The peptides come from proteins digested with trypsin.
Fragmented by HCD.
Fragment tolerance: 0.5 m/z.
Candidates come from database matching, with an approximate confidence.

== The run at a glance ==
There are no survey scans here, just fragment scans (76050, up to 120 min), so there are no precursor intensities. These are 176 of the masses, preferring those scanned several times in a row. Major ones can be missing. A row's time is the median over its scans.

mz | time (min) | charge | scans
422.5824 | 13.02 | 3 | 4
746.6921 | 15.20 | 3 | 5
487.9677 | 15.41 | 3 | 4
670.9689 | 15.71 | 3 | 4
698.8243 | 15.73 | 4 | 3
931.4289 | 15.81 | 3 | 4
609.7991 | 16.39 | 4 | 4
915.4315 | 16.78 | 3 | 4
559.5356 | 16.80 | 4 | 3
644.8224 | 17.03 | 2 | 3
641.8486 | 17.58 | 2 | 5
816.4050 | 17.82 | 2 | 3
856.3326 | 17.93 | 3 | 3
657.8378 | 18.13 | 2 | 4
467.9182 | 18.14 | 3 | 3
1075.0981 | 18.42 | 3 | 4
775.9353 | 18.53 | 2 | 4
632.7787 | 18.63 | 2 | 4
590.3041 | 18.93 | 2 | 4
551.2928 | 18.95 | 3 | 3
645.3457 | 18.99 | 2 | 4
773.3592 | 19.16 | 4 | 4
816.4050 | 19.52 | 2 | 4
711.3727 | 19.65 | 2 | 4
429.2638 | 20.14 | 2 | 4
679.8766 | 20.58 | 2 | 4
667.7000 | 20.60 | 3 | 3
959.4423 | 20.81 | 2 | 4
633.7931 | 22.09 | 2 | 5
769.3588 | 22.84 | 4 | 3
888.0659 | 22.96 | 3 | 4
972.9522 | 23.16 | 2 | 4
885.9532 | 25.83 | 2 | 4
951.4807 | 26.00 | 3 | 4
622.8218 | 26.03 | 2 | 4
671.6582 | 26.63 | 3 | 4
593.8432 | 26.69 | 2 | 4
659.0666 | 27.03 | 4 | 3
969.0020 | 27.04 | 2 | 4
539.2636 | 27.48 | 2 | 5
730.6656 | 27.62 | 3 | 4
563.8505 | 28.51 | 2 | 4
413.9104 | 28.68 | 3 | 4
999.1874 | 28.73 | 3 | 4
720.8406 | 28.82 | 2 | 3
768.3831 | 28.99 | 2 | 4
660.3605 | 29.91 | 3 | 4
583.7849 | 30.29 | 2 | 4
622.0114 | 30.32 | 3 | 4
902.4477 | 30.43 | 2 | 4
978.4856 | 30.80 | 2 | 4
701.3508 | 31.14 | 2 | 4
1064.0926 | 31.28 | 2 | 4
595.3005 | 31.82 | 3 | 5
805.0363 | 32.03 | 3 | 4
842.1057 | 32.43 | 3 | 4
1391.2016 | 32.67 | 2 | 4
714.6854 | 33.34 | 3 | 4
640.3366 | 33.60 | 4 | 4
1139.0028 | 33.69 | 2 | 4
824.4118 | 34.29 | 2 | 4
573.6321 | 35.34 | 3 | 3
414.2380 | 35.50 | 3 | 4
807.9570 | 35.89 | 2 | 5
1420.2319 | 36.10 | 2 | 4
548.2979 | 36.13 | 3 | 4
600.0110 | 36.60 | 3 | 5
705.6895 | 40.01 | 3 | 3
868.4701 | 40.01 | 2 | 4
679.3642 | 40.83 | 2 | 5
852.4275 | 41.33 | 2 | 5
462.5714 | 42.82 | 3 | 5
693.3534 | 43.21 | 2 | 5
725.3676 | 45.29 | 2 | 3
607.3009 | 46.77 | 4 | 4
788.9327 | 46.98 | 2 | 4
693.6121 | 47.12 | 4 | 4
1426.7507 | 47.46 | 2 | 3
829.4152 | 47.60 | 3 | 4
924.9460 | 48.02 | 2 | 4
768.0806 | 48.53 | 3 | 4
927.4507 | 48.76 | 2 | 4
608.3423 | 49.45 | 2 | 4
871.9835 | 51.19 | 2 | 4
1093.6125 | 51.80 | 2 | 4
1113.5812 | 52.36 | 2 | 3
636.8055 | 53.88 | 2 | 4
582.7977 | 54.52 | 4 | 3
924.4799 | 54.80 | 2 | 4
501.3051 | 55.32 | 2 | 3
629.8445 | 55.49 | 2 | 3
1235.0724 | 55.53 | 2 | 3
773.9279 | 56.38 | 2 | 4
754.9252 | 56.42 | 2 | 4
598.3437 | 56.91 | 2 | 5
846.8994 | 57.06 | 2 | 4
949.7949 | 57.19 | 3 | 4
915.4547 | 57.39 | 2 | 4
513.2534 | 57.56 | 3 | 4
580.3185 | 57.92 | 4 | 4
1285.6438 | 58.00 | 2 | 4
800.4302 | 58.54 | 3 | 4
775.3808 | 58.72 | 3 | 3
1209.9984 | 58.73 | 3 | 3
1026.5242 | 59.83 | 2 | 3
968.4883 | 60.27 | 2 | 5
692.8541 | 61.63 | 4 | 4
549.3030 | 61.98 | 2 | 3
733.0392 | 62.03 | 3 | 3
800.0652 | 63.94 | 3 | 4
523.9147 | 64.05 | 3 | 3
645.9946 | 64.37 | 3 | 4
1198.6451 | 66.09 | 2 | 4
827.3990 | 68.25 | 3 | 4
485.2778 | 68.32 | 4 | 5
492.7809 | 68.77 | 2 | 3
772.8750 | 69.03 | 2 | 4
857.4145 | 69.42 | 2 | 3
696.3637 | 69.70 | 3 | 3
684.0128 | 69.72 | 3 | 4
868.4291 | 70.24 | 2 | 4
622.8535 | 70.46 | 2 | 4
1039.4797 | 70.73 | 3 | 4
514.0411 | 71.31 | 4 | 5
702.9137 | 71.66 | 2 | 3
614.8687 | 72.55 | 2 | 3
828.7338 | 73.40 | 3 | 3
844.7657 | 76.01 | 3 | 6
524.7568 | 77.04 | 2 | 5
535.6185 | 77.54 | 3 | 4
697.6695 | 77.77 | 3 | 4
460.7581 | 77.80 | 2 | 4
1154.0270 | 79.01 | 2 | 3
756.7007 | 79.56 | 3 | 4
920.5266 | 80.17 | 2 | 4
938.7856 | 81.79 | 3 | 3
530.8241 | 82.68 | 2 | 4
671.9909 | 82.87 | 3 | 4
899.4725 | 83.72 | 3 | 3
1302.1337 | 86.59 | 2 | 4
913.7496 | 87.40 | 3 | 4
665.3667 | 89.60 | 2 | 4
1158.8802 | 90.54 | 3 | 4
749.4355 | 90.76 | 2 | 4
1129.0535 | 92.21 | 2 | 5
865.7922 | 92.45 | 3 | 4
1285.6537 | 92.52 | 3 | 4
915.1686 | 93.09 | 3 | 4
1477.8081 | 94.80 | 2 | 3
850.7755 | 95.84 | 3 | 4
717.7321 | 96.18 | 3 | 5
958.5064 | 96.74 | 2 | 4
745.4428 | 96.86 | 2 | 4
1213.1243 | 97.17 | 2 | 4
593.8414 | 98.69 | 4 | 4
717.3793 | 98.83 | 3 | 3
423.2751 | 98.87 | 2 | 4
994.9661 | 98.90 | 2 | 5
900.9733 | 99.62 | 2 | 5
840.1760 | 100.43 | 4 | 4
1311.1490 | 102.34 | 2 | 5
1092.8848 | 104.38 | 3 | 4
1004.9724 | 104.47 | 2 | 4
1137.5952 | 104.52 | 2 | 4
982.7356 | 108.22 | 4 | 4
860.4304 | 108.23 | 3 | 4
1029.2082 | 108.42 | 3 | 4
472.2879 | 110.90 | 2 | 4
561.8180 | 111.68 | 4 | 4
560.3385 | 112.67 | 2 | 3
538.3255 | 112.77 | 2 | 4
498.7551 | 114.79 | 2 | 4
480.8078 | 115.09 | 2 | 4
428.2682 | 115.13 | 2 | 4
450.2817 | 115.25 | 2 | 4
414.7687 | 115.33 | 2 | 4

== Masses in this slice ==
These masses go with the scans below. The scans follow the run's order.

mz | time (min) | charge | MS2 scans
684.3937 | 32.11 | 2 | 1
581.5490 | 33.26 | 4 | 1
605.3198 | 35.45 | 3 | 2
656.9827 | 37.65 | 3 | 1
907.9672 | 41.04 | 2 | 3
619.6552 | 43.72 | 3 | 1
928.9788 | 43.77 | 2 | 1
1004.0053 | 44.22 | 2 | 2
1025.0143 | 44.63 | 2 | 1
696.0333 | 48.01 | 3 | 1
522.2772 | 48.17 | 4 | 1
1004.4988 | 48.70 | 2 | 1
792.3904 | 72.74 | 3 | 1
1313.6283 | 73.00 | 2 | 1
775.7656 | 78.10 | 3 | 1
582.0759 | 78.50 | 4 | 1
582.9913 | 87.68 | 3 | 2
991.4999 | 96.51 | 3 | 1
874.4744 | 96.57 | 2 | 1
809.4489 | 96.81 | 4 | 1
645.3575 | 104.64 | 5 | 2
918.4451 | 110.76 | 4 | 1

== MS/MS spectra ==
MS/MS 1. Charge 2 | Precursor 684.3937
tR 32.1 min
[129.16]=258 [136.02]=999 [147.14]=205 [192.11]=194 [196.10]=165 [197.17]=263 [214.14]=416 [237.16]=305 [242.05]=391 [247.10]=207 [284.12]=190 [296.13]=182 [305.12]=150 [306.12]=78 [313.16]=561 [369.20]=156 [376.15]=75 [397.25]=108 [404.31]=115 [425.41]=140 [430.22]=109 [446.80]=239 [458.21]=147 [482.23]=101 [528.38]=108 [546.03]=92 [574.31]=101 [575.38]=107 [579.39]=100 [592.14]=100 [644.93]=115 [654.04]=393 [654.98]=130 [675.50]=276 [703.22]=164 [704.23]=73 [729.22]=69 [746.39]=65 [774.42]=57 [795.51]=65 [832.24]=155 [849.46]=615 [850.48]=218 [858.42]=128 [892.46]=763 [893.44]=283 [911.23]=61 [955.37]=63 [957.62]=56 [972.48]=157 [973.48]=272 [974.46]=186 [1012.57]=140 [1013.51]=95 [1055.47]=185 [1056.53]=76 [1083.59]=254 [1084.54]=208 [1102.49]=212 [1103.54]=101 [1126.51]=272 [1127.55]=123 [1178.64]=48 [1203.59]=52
Ranking:
1. QLAYPINK(+43.01)LHK | 0.85
Fragment annotation:
mz,ion
136.02,Imm-Y
892.46,y(7)
313.16,b(3)
214.14,a(2)
242.05,b(2)
893.44,y(7) isotope
675.50,p-18(2+)
1126.51,y(9)
446.80,y(7)(2+)
147.14,y(1)
284.12,y(2)
1055.47,y(8)
296.13,b(3)-17
458.21,b(4)-18
1127.55,y(9) isotope
528.38,y(8)(2+)
397.25,y(3)
795.51,y(6)
1203.59,b(10)-18

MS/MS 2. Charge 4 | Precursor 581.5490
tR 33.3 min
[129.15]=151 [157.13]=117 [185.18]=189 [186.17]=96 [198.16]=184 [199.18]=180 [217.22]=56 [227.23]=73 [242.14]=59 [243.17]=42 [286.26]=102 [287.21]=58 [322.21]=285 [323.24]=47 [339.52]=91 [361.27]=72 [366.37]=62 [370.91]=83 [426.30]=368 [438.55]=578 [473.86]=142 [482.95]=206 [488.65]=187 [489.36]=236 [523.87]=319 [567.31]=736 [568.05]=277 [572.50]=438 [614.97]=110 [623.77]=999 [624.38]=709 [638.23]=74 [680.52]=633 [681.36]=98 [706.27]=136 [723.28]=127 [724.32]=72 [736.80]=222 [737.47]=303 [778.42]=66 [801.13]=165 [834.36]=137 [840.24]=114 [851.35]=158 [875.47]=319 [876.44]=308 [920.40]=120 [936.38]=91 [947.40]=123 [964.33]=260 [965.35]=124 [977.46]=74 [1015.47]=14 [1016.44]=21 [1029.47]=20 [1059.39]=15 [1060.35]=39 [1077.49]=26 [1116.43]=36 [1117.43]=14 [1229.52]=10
Ranking:
1. QGEHTGIQLILSGEESQRGQR | 0.99
Fragment annotation:
mz,ion
623.77,y(11)(2+)
567.31,y(10)(2+)
680.52,y(12)(2+)
426.30,b(8)(2+)
523.87,y(9)(2+)
964.33,b(9)
736.80,y(13)(2+)
482.95,b(9)(2+)
801.13,y(14)(2+)
851.35,b(8)
834.36,b(8)-17
706.27,b(7)-17
723.28,b(7)
965.35,b(9) isotope
947.40,b(9)-17
157.13,y(1)-18
840.24,b(16)(2+)
614.97,y(11)-18(2+)
286.26,y(2)-17
936.38,y(17)(2+) or a(9)
724.32,b(7) isotope
366.37,y(6)(2+)
1116.43,y(10)-17
1077.49,b(10)
1029.47,y(9)-17
1117.43,y(10)-17 isotope

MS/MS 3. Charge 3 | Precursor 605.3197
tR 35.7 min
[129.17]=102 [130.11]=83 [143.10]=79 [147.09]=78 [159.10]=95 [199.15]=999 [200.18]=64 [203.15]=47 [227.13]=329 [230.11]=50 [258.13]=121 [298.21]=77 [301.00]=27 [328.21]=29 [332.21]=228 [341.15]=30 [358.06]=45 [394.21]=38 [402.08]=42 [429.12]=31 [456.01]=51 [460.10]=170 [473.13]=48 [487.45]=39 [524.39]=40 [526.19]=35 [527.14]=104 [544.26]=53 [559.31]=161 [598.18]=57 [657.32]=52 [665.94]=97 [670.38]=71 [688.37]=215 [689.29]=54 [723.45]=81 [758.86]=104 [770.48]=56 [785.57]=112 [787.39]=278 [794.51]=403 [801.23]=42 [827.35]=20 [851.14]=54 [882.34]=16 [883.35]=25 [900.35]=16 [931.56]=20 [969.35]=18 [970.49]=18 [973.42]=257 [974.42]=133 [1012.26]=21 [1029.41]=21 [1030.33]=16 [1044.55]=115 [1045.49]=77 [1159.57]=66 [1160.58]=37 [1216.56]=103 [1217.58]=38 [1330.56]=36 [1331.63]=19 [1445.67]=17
Ranking:
1. IIAADNGDAWVEVKGQK | 0.99
Fragment annotation:
mz,ion
199.15,a(2)
794.51,y(15)(2+)
227.13,b(2)
787.39,y(7)
973.42,y(8)
332.21,y(3)
688.37,y(6)
460.10,y(4)
559.31,y(5)
974.42,y(8) isotope
258.13,y(2)-17
1044.55,y(9)
785.57,y(15)-18(2+)
758.86,y(14)(2+)
1216.56,y(11)
129.17,y(1)-18 or y(2)-18(2+)
665.94,y(12)(2+)
159.10,Imm-W
723.45,y(13)(2+)
147.09,y(1)
1045.49,y(9) isotope
298.21,b(3)
670.38,y(6)-18
1159.57,y(10)
598.18,b(6)
851.14,y(16)(2+)
689.29,y(6) isotope
487.45,y(8)(2+)
394.21,y(7)(2+)
1217.58,y(11) isotope
1160.58,y(10) isotope
1330.56,y(12)
1331.63,y(12) isotope
1445.67,y(13)

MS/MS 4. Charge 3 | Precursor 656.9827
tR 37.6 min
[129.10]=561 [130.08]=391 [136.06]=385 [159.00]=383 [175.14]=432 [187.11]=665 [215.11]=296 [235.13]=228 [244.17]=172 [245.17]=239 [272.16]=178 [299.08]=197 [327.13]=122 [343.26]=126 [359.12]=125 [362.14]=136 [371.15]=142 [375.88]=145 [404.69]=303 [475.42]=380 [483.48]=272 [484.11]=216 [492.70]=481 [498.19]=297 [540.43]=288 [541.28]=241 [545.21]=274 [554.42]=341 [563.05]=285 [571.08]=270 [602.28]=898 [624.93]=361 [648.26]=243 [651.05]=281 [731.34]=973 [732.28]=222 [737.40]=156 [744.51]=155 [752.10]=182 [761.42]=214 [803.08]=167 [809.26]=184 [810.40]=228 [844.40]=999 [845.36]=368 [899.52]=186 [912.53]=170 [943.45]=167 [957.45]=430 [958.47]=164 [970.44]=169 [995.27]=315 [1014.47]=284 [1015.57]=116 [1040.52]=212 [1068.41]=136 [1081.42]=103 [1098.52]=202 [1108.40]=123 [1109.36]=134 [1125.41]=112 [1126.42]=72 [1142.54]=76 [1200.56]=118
Ranking:
1. QM(+15.99)NQHNGWLLEGQIER | 0.90
Fragment annotation:
mz,ion
844.40,y(7)
731.34,y(6)
602.28,y(5)
175.14,y(1)
957.45,y(8)
159.00,Imm-W
845.36,y(7) isotope
554.42,b(9)-18(2+)
498.19,b(8)-17(2+) or b(8)-18(2+)
651.05,p-18(3+)
545.21,y(4)
732.28,y(6) isotope
809.26,b(7)-17
958.47,y(8) isotope
362.14,a(3)
1108.40,b(9)-17
1200.56,y(10)
1125.41,b(9)
1126.42,b(9) isotope

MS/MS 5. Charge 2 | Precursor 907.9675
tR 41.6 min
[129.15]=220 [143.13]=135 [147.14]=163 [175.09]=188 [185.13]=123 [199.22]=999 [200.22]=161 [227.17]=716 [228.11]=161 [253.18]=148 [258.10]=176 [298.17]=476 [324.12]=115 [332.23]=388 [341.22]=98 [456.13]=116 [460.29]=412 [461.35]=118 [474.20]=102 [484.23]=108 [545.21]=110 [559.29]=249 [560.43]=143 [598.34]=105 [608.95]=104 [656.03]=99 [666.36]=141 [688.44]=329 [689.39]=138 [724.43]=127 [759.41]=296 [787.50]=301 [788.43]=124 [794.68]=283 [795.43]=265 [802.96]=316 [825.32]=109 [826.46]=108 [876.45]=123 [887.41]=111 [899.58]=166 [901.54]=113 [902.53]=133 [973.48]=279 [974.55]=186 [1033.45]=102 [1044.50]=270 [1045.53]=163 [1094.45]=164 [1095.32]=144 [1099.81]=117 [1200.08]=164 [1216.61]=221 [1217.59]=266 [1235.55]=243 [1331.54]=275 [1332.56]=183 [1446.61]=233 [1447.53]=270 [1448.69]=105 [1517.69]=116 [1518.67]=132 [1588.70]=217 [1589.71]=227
Against scan 3, the neutral mass is about 0.98 Da heavier. The peaks in common include that scan's y(4), y(5), y(6), y(7), y(8), y(9), y(11) and y(12)(2+).
Ranking:
1. IIAADN(+0.98)GDAWVEVKGQK | 0.98
Fragment annotation:
mz,ion
199.22,a(2)
227.17,b(2)
298.17,b(3)
460.29,y(4)
332.23,y(3)
688.44,y(6)
787.50,y(7)
759.41,y(14)(2+)
973.48,y(8)
1331.54,y(12)
1044.50,y(9)
559.29,y(5)
1446.61,y(13)
1589.71,y(15) isotope
1216.61,y(11)
1588.70,y(15)
974.55,y(8) isotope
1332.56,y(12) isotope
258.10,y(2)-17
1045.53,y(9) isotope
147.14,y(1)
666.36,y(12)(2+)
689.39,y(6) isotope
1518.67,y(14) isotope
788.43,y(7) isotope
461.35,y(4) isotope
1517.69,y(14)
825.32,b(9)-17
484.23,b(5)
608.95,y(11)(2+)
341.22,a(4)

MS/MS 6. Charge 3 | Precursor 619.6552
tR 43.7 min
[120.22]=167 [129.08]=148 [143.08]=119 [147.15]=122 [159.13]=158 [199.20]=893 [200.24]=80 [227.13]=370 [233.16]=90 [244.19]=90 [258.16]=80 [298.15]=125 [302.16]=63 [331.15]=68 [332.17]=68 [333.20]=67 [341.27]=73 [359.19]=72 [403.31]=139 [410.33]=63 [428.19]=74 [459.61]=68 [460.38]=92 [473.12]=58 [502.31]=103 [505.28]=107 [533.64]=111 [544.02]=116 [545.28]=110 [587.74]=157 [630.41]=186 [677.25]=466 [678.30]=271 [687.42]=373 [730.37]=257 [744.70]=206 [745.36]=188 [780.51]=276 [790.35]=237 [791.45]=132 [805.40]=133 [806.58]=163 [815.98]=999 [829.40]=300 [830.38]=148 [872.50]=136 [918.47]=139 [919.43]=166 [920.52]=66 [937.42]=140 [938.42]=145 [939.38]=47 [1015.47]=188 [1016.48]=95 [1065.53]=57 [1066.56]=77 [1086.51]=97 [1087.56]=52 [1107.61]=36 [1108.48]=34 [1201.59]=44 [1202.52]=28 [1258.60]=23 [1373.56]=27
Ranking: no peptide assigned

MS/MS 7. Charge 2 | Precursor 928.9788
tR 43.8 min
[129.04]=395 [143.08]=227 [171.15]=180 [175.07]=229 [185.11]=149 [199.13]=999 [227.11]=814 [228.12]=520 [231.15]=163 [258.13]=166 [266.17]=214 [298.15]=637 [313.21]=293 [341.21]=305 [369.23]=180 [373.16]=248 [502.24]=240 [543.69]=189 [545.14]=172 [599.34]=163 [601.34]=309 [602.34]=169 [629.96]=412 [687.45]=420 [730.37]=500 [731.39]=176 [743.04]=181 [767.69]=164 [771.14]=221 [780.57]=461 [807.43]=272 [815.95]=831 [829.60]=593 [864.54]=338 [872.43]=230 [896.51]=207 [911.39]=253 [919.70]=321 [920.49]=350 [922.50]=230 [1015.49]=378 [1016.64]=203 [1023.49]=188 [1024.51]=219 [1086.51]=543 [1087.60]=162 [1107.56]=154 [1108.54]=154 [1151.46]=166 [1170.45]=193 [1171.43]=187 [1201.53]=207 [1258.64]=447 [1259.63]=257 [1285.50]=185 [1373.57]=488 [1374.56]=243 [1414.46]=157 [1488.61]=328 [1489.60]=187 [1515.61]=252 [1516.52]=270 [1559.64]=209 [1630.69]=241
Ranking: no reliable match

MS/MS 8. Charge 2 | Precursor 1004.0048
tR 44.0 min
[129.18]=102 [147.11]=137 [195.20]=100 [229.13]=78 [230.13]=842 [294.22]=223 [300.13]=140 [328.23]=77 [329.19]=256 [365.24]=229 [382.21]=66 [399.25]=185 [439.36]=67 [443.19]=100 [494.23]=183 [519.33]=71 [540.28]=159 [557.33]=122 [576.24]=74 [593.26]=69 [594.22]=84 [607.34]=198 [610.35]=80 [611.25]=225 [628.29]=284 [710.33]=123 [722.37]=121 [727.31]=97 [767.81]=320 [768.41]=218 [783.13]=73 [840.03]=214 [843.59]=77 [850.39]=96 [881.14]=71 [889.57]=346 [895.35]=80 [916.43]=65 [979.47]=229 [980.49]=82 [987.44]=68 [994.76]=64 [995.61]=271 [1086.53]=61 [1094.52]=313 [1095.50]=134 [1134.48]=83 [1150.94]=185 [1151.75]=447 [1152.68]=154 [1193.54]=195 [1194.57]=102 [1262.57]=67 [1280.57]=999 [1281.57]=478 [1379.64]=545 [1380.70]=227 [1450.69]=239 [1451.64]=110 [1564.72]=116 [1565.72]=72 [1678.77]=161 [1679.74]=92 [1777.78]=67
Ranking:
1. TQVNNAVSVDEKDIEAFK | 0.99
Fragment annotation:
mz,ion
1280.57,y(11)
230.13,b(2)
1379.64,y(12)
1281.57,y(11) isotope
889.57,y(16)(2+)
1094.52,y(9)
628.29,b(6)
329.19,b(3)
1450.69,y(13)
365.24,y(3)
979.47,y(8)
1380.70,y(12) isotope
611.25,b(6)-17
294.22,y(2)
840.03,y(15)(2+)
607.34,y(5)
1193.54,y(10)
494.23,y(4)
1678.77,y(15)
540.28,b(5)-17
147.11,y(1)
1095.50,y(9) isotope
710.33,b(7)-17
557.33,b(5)
722.37,y(6)
1564.72,y(14)
1451.64,y(13) isotope
129.18,y(1)-18
1194.57,y(10) isotope
443.19,b(4)
727.31,b(7)
850.39,y(7)
1679.74,y(15) isotope
980.49,y(8) isotope
610.35,b(6)-18
895.35,b(9)-18
783.13,y(14)(2+)
1565.72,y(14) isotope
1262.57,y(11)-18
1777.78,y(16)

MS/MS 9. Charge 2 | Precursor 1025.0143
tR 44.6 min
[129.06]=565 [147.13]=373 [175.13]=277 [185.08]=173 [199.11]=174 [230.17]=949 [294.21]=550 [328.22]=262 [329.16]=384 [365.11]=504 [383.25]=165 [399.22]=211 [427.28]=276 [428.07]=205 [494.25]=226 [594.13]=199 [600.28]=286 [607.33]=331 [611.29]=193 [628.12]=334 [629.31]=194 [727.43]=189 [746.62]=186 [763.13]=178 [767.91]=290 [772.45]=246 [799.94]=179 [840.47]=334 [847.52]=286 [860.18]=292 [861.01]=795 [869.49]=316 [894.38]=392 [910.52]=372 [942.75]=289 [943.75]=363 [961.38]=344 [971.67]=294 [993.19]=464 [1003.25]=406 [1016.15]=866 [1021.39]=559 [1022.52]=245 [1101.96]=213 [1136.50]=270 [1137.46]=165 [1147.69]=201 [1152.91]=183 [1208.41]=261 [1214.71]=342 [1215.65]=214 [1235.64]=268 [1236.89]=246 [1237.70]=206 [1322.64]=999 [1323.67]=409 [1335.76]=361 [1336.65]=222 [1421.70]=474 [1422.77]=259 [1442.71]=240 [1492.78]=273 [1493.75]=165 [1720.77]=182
Ranking: none found

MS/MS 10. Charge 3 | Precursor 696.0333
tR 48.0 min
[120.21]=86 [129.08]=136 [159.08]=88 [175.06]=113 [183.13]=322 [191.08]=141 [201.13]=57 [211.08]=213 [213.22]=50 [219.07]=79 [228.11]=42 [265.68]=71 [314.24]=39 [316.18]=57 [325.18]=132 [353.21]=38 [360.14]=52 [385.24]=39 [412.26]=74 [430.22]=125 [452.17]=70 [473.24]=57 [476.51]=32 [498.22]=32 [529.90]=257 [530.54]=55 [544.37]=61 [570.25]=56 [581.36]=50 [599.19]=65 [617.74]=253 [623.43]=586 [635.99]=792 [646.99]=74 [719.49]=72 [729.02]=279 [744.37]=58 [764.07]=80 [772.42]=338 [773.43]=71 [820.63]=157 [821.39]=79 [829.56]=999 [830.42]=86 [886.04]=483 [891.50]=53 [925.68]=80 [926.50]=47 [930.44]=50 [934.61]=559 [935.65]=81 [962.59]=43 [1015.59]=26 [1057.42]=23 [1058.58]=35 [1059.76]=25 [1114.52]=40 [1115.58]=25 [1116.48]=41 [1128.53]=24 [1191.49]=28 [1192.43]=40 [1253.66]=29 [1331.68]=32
Ranking:
1. FAPLNSWPDNVSLDKARR | 0.99
Fragment annotation:
mz,ion
829.56,y(14)(2+)
635.99,y(11)(2+)
623.43,y(16)(3+)
934.61,y(16)(2+)
886.04,y(15)(2+)
772.42,y(13)(2+)
729.02,y(12)(2+)
529.90,y(9)(2+)
820.63,y(14)-18(2+)
191.08,a(2)
175.06,y(1)
159.08,Imm-W
120.21,Imm-F
219.07,b(2)
265.68,y(4)(2+)
201.13,b(2)-18
316.18,b(3)
385.24,y(3)-17
1058.58,y(9)
1253.66,y(11)-17
1059.76,y(9) isotope

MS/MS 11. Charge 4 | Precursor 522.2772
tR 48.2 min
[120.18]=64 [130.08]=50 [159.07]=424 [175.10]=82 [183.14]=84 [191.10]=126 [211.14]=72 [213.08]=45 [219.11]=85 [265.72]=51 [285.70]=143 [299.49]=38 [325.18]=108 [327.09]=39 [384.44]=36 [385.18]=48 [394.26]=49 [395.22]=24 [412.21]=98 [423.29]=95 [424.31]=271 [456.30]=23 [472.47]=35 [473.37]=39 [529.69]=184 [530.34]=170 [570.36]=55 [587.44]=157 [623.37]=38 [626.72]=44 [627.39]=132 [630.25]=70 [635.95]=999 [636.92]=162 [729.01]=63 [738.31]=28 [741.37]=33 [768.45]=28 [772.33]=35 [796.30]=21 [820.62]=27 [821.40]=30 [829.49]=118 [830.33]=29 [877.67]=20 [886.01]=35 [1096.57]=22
Same neutral mass as scan 10, at another charge and at about the same time. The peaks in common include scan 10's y(1), y(4)(2+), y(9)(2+), y(11)(2+), y(12)(2+), y(13)(2+), y(14)(2+) and y(15)(2+).
Ranking:
1. FAPLNSWPDNVSLDKARR | 0.99
Fragment annotation:
mz,ion
635.95,y(11)(2+)
159.07,Imm-W
424.31,y(11)(3+)
529.69,y(9)(2+)
530.34,y(4)
587.44,y(10)(2+)
627.39,y(5)-18 or y(11)-17(2+)
191.10,a(2)
829.49,y(14)(2+)
412.21,b(4)-17
423.29,y(7)(2+)
219.11,b(2)
175.10,y(1)
630.25,b(6)
729.01,y(12)(2+)
265.72,y(4)(2+)
385.18,y(3)-17
886.01,y(15)(2+)
772.33,y(13)(2+)
741.37,y(6)-17

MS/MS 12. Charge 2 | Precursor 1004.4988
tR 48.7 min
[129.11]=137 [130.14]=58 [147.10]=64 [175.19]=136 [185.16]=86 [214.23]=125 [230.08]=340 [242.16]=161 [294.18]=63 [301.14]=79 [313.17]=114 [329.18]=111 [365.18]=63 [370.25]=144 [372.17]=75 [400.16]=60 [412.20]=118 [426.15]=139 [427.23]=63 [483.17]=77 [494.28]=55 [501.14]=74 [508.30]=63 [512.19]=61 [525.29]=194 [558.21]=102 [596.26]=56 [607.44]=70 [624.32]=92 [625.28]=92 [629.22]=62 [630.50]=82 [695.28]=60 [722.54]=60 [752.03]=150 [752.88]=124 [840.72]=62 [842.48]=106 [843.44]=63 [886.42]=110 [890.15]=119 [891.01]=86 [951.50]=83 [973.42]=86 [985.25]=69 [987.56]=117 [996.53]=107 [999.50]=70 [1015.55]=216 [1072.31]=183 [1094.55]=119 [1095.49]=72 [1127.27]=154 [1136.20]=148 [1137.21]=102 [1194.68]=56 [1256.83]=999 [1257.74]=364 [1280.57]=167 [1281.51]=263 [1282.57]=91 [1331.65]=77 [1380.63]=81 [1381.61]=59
Relative to scan 8, this peptide measures about 0.99 Da heavier. The peaks in common include scan 8's y(1), y(2), y(3), y(4), y(5), y(6), y(9) and y(11).
Ranking:
1. TQVN(+0.98)NAVSVDEKDIEAFK | 0.50
2. TQVNN(+0.98)AVSVDEKDIEAFK | 0.45
Fragment annotation (top candidate):
mz,ion
230.08,b(2)
1280.57,y(11)
426.15,b(4)-18
129.11,y(1)-18
890.15,y(16)(2+)
1094.55,y(9)
329.18,b(3)
886.42,a(9)
558.21,b(5)
301.14,a(3)
1095.49,y(9) isotope
607.44,y(5)
147.10,y(1)
365.18,y(3)
294.18,y(2)
629.22,b(6)
840.72,y(15)(2+)
722.54,y(6)
494.28,y(4)

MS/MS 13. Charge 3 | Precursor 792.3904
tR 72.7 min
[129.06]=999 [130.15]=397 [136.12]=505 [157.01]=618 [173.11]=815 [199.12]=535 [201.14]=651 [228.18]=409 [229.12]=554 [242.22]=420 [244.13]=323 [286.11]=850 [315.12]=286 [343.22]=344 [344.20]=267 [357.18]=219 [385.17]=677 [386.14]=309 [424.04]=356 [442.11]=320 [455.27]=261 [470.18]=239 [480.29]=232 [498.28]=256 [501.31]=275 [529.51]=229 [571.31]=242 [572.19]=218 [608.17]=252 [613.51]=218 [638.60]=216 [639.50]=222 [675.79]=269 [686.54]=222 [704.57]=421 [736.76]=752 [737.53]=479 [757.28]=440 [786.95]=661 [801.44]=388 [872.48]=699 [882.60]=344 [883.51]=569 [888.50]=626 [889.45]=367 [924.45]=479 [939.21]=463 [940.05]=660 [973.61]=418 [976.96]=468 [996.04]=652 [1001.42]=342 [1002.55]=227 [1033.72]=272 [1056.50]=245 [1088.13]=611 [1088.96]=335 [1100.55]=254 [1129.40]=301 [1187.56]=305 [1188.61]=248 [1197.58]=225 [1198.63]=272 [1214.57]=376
Ranking:
1. GVEVIIYEPVM(+15.99)KEDSFFNSR | 0.99
Fragment annotation:
mz,ion
129.06,a(2)
286.11,b(3)
736.76,y(12)(2+)
872.48,y(7)
385.17,b(4)
996.04,y(16)(2+)
157.01,b(2)
136.12,Imm-Y
757.28,y(6)
801.44,y(13)(2+)
1001.42,y(8)
1129.40,y(9)
501.31,y(8)(2+)
498.28,b(5)
470.18,a(5)
480.29,b(5)-18
1002.55,y(8) isotope
357.18,a(4)
638.60,y(10)(2+)

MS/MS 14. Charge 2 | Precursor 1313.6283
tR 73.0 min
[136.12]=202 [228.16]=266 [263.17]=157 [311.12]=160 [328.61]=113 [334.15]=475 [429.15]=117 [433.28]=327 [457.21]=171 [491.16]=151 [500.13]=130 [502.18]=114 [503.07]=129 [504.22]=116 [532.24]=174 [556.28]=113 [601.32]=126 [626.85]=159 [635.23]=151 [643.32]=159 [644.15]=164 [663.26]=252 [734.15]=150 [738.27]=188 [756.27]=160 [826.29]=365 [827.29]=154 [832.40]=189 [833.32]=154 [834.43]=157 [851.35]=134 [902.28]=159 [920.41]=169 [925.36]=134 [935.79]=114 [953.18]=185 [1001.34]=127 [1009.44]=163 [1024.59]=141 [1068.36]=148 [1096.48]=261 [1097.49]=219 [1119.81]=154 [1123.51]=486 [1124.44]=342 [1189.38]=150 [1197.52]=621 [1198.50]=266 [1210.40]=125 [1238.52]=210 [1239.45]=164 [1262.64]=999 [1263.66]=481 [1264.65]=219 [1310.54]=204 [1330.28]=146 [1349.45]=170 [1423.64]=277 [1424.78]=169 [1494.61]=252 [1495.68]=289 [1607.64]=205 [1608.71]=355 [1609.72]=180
Ranking:
1. AVYVVDDASVLGAQDPTVYGDSAGEK | 0.99
Fragment annotation:
mz,ion
1123.51,y(11)
334.15,b(3)
826.29,y(8)
1124.44,y(11) isotope
433.28,b(4)
1495.68,y(15) isotope
663.26,y(7)
1494.61,y(15)
1238.52,y(12)
1607.64,y(16)
136.12,Imm-Y
532.24,b(5)
920.41,b(9)
1239.45,y(12) isotope
1009.44,y(10)-17
827.29,y(8) isotope
491.16,y(5)
925.36,y(9)

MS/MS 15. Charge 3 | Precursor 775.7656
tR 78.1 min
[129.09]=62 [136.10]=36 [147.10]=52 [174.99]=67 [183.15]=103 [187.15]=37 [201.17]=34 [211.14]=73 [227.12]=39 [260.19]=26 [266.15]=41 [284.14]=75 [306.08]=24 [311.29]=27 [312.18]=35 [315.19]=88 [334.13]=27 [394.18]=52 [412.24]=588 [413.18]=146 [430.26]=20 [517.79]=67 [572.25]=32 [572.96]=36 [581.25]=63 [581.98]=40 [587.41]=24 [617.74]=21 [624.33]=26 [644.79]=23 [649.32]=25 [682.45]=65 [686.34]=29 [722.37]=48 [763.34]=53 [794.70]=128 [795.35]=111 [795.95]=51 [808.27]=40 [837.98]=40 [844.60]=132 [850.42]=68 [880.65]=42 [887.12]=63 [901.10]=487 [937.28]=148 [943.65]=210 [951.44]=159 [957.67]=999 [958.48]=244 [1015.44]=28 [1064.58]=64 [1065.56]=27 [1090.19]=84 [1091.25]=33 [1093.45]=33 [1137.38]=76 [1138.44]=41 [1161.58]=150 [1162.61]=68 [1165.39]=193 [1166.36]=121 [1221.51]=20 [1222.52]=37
Ranking:
1. YRAEELAEERILDVLIPPAK | 0.99
Fragment annotation:
mz,ion
957.67,b(16)(2+)
412.24,y(4)
901.10,b(15)(2+)
413.18,y(4) isotope
844.60,b(14)(2+)
794.70,b(13)(2+)
315.19,y(3)
1090.19,b(19)(2+)
682.45,y(12)(2+)
129.09,y(1)-18
147.10,y(1)
201.17,y(2)-17
624.33,b(10)(2+)
649.32,b(5)

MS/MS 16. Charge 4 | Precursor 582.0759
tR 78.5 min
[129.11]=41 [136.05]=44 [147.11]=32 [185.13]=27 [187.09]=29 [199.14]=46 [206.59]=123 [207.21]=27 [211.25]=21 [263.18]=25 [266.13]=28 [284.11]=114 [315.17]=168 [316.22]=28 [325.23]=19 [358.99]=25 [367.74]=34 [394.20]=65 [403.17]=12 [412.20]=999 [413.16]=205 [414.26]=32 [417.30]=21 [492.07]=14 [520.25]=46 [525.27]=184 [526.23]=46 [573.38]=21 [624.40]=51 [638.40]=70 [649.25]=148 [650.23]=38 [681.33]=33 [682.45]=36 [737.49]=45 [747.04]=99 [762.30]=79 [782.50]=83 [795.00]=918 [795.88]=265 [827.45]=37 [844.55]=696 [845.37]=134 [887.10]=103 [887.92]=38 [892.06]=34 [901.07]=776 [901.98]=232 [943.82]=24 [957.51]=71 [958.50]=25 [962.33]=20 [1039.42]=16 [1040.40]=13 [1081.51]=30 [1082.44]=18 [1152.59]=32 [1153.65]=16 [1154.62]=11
Same neutral mass as scan 15, at another charge and at about the same time. Shared peaks include scan 15's b(13)(2+), b(14)(2+), b(15)(2+), b(16)(2+), y(1), y(3), y(4) and y(12)(2+).
Ranking:
1. YRAEELAEERILDVLIPPAK | 0.99
Fragment annotation:
mz,ion
412.20,y(4)
795.00,b(13)(2+)
901.07,b(15)(2+)
844.55,b(14)(2+)
413.16,y(4) isotope
525.27,y(5)
315.17,y(3)
649.25,b(5)
206.59,y(4)(2+)
747.04,y(13)(2+)
782.50,y(14)(2+)
762.30,b(6)
957.51,b(16)(2+)
638.40,y(6)
394.20,y(4)-18
624.40,b(10)(2+)
520.25,b(4)
526.23,y(5) isotope
737.49,y(7)
129.11,y(1)-18
650.23,b(5) isotope
682.45,y(12)(2+)
892.06,b(15)-18(2+)
147.11,y(1)
263.18,y(5)(2+)
417.30,b(7)(2+)
962.33,b(8)

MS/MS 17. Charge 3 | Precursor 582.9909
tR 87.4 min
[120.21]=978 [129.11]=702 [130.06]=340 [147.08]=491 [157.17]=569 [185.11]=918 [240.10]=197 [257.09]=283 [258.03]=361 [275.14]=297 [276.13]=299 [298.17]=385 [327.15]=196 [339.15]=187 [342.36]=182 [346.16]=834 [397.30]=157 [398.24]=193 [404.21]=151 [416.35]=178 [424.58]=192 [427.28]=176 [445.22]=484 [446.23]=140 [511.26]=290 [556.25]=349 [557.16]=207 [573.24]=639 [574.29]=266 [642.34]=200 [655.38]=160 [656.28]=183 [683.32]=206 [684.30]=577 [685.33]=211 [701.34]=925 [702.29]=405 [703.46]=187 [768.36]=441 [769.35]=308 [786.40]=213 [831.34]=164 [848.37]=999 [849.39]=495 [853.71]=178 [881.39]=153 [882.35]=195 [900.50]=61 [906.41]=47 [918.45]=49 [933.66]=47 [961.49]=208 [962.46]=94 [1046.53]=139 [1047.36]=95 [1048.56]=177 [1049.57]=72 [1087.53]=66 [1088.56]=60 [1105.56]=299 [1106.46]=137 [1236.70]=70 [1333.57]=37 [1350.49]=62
Ranking:
1. IAIVNMGSLFQQVAQK | 0.99
Fragment annotation:
mz,ion
848.37,y(7)
120.21,Imm-F
701.34,y(6)
185.11,b(2)
346.16,y(3)
129.11,y(1)-18
573.24,y(5)
684.30,y(6)-17
157.17,a(2)
849.39,y(7) isotope
147.08,y(1)
445.22,y(4)
768.36,b(8)-18
702.29,y(6) isotope
298.17,b(3)
556.25,y(5)-17
1105.56,y(10)
275.14,y(2)
511.26,b(5)
257.09,y(2)-18
574.29,y(5) isotope
786.40,b(8)
685.33,y(6)-17 isotope
961.49,y(8)
683.32,y(6)-18
642.34,b(6)
1048.56,y(9)
427.28,y(4)-18
831.34,y(7)-17
397.30,b(4)
446.23,y(4) isotope
1046.53,b(10)
1106.46,y(10) isotope
1047.36,b(10) isotope
962.46,y(8) isotope
1049.57,y(9) isotope
1236.70,y(11)
1087.53,y(10)-18
1350.49,y(12)
1333.57,y(12)-17

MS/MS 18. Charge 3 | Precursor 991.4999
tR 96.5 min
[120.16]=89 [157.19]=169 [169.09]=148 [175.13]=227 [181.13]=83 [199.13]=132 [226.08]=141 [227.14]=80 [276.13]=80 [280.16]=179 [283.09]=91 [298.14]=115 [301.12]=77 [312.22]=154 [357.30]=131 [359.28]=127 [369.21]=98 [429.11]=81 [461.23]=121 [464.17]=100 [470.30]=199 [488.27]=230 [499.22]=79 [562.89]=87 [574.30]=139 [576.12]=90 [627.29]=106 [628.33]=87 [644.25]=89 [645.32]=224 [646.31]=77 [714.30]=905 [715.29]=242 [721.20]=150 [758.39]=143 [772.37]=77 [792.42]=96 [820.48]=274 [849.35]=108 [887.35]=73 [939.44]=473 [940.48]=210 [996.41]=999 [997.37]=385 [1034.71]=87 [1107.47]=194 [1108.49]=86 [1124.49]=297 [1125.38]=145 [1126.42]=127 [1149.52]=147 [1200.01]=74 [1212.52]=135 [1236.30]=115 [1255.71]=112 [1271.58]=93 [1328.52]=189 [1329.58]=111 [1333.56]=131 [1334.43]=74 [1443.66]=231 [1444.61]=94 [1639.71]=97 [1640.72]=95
Ranking:
1. AIPTVYLFQN(+0.98)GQPVDGFQGPQPEEAIR | 0.75
2. AIPTVYLFQNGQ(+0.98)PVDGFQGPQPEEAIR | 0.15
3. AIPTVYLFQ(+0.98)NGQPVDGFQGPQPEEAIR | 0.10
Fragment annotation (top candidate):
mz,ion
996.41,y(9)
714.30,y(6)
939.44,y(8)
997.37,y(9) isotope
1124.49,y(10)
820.48,y(15)(2+)
715.29,y(6) isotope
1443.66,y(13)
488.27,y(4)
175.13,y(1)
645.32,b(6)
940.48,y(8) isotope
470.30,y(8)(2+) or y(4)-18
1107.47,y(10)-17
1328.52,y(12)
1125.38,y(10) isotope
758.39,b(7)
1333.56,b(12)
359.28,y(3)
1329.58,y(12) isotope
627.29,b(6)-18
464.17,b(5)-18
1639.71,y(15)
1640.72,y(15) isotope
1444.61,y(13) isotope
1271.58,y(11)
120.16,Imm-F
1034.71,y(19)(2+)
562.89,y(10)(2+)
1108.49,y(10)-17 isotope
499.22,y(9)(2+)
646.31,b(6) isotope
772.37,y(14)(2+)
1334.43,b(12) isotope
887.35,b(8)-18

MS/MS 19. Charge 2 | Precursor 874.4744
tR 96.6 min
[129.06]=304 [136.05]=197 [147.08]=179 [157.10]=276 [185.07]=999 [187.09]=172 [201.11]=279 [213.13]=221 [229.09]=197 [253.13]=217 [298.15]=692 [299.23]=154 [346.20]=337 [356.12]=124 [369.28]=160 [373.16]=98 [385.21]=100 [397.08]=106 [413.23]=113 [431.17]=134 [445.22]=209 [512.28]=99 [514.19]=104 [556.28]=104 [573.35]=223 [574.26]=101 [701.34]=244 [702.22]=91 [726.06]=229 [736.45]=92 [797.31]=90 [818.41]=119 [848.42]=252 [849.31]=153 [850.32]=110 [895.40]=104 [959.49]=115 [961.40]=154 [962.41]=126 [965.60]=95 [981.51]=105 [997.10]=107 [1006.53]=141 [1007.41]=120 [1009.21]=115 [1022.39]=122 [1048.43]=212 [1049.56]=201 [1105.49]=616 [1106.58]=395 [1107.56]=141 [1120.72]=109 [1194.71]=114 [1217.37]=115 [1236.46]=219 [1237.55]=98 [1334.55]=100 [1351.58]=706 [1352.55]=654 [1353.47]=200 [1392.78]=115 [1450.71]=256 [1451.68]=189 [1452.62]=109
Compared with scan 17, this peptide measures about 0.98 Da heavier. The peaks in common include that scan's y(4), y(5), y(6), y(7), y(8), y(9), y(10) and y(11).
Ranking:
1. IAIVN(+0.98)MGSLFQQVAQK | 0.85
2. IAIVNMGSLFQ(+0.98)QVAQK | 0.05
Fragment annotation (top candidate):
mz,ion
185.07,b(2)
1351.58,y(12)
298.15,b(3)
1352.55,y(12) isotope
1105.49,y(10)
1106.58,y(10) isotope
346.20,y(3)
129.06,y(1)-18
157.10,a(2)
1450.71,y(13)
848.42,y(7)
701.34,y(6)
726.06,y(13)(2+)
573.35,y(5)
1236.46,y(11)
1048.43,y(9)
445.22,y(4)
1451.68,y(13) isotope
147.08,y(1)
369.28,a(4)
961.40,y(8)
849.31,y(7) isotope
397.08,b(4)
556.28,y(5)-17
574.26,y(5) isotope
1334.55,y(12)-17
512.28,b(5)
1237.55,y(11) isotope
702.22,y(6) isotope

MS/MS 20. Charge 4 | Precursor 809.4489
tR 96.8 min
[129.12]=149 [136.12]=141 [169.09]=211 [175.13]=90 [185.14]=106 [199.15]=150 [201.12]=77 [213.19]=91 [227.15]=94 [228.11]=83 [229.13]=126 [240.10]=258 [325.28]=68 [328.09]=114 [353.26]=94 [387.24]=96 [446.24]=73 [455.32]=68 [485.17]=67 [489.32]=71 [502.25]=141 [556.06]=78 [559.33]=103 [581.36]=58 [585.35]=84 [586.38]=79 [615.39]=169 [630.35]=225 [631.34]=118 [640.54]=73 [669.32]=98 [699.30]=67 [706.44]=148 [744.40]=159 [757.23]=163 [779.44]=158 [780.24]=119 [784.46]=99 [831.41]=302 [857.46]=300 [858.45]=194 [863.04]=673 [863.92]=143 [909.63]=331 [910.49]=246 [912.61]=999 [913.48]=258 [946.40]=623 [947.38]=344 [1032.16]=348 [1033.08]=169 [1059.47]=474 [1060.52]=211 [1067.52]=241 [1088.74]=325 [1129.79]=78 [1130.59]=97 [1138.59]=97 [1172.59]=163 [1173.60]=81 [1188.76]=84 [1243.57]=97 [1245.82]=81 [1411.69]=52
Ranking:
1. VKSQAIEGLVK(+43.01)ANDIDVPAALIDSEIDVLR | 0.55
Fragment annotation:
mz,ion
912.61,b(17)(2+)
863.04,b(16)(2+)
946.40,y(8)
1059.47,y(9)
1032.16,b(20)(2+)
947.38,y(8) isotope
1088.74,b(21)(2+)
831.41,y(7)
1060.52,y(9) isotope
615.39,y(5)
1172.59,y(10)
744.40,y(6)
706.44,y(13)(2+)
502.25,y(4)
1243.57,y(11)
387.24,y(3)
175.13,y(1)
1173.60,y(10) isotope
485.17,y(4)-17
1411.69,y(13)

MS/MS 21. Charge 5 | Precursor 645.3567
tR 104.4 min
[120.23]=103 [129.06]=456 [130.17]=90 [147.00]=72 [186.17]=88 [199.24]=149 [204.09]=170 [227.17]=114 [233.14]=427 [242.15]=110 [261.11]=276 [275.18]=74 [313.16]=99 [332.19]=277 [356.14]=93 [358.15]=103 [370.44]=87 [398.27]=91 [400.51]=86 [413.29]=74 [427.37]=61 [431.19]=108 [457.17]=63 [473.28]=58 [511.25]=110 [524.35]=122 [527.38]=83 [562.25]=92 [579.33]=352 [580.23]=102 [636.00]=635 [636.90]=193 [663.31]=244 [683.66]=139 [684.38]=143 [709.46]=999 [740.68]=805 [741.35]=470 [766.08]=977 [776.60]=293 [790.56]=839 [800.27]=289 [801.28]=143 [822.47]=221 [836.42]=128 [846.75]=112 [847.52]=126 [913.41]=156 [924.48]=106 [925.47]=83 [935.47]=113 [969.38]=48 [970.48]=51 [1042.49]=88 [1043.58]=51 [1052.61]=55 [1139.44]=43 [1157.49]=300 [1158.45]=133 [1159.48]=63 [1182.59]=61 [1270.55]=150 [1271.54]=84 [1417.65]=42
Ranking:
1. LKGVLNDLAKQEGNVILFIDELHTMVGAGK | 0.99
Fragment annotation:
mz,ion
709.46,y(13)(2+)
766.08,y(14)(2+)
790.56,b(15)(2+)
740.68,b(14)(2+)
636.00,y(12)(2+)
129.06,y(1)-18
579.33,y(11)(2+)
1157.49,y(11)
800.27,y(8)
332.19,y(4)
663.31,y(7)
822.47,y(15)(2+)
204.09,y(2)
913.41,y(9)
1270.55,y(12)
684.38,b(13)(2+)
801.28,y(8) isotope
1158.45,y(11) isotope
836.42,b(8)-17
846.75,b(16)(2+)
242.15,b(2)
511.25,b(5)
431.19,y(5)
924.48,b(9)
313.16,b(6)(2+)
562.25,y(6)
398.27,b(4)
186.17,y(2)-18
1042.49,y(10)
1271.54,y(12) isotope
413.29,y(5)-18
275.18,y(3)
147.00,y(1)
457.17,y(9)(2+)
427.37,b(8)(2+)
1052.61,b(10)
1043.58,y(10) isotope
1139.44,y(11)-18
1417.65,y(13)

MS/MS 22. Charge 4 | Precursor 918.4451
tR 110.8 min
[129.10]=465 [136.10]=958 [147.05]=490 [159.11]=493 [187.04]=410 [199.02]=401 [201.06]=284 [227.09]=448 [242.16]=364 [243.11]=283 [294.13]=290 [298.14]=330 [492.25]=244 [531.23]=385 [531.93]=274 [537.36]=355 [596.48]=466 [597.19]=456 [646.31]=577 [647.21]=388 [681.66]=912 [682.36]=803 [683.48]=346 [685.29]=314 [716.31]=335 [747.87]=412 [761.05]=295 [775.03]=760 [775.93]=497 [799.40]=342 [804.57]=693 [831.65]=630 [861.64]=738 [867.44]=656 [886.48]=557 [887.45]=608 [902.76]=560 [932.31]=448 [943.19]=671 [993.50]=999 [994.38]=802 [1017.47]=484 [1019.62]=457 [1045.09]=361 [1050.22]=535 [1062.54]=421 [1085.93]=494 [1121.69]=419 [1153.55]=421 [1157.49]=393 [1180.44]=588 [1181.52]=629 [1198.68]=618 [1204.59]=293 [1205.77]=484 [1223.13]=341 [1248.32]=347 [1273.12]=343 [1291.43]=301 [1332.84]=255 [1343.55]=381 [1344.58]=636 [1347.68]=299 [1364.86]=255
Ranking:
1. RHGQPEEVAGMVAWLAGPEASFVTGAMHTIDGAFGA isolated at M+3 | 0.90
Fragment annotation:
mz,ion
775.03,b(14)(2+)
831.65,b(15)(2+)
646.31,b(12)(2+)
159.11,Imm-W
147.05,y(2)
129.10,a(1) or y(2)-18
1019.62,y(10)
1153.55,y(23)(2+)
531.23,b(10)(2+)
537.36,y(6)
1248.32,y(13)
1291.43,b(12)
1347.68,y(14)
294.13,y(3) or b(2)
1332.84,y(27)(2+)

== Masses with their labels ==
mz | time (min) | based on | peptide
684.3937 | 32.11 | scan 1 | QLAYPINK(+43.01)LHK
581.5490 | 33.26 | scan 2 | QGEHTGIQLILSGEESQRGQR
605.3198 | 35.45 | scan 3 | IIAADNGDAWVEVKGQK
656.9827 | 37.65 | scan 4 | QM(+15.99)NQHNGWLLEGQIER
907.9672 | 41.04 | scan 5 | IIAADN(+0.98)GDAWVEVKGQK
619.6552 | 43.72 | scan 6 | no label
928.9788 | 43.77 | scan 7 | no label
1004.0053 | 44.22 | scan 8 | TQVNNAVSVDEKDIEAFK
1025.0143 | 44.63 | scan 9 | no label
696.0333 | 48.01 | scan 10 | FAPLNSWPDNVSLDKARR
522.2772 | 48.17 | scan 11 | FAPLNSWPDNVSLDKARR
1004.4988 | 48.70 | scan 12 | TQVN(+0.98)NAVSVDEKDIEAFK (site uncertain)
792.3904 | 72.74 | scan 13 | GVEVIIYEPVM(+15.99)KEDSFFNSR
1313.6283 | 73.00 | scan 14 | AVYVVDDASVLGAQDPTVYGDSAGEK
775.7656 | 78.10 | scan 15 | YRAEELAEERILDVLIPPAK
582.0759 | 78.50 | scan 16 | YRAEELAEERILDVLIPPAK
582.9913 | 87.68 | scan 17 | IAIVNMGSLFQQVAQK
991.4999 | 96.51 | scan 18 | AIPTVYLFQN(+0.98)GQPVDGFQGPQPEEAIR (site uncertain)
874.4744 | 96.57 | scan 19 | IAIVN(+0.98)MGSLFQQVAQK (site uncertain)
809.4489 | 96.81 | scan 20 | VKSQAIEGLVK(+43.01)ANDIDVPAALIDSEIDVLR (uncertain)
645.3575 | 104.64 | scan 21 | LKGVLNDLAKQEGNVILFIDELHTMVGAGK
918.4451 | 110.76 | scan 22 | RHGQPEEVAGMVAWLAGPEASFVTGAMHTIDGAFGA isolated at M+3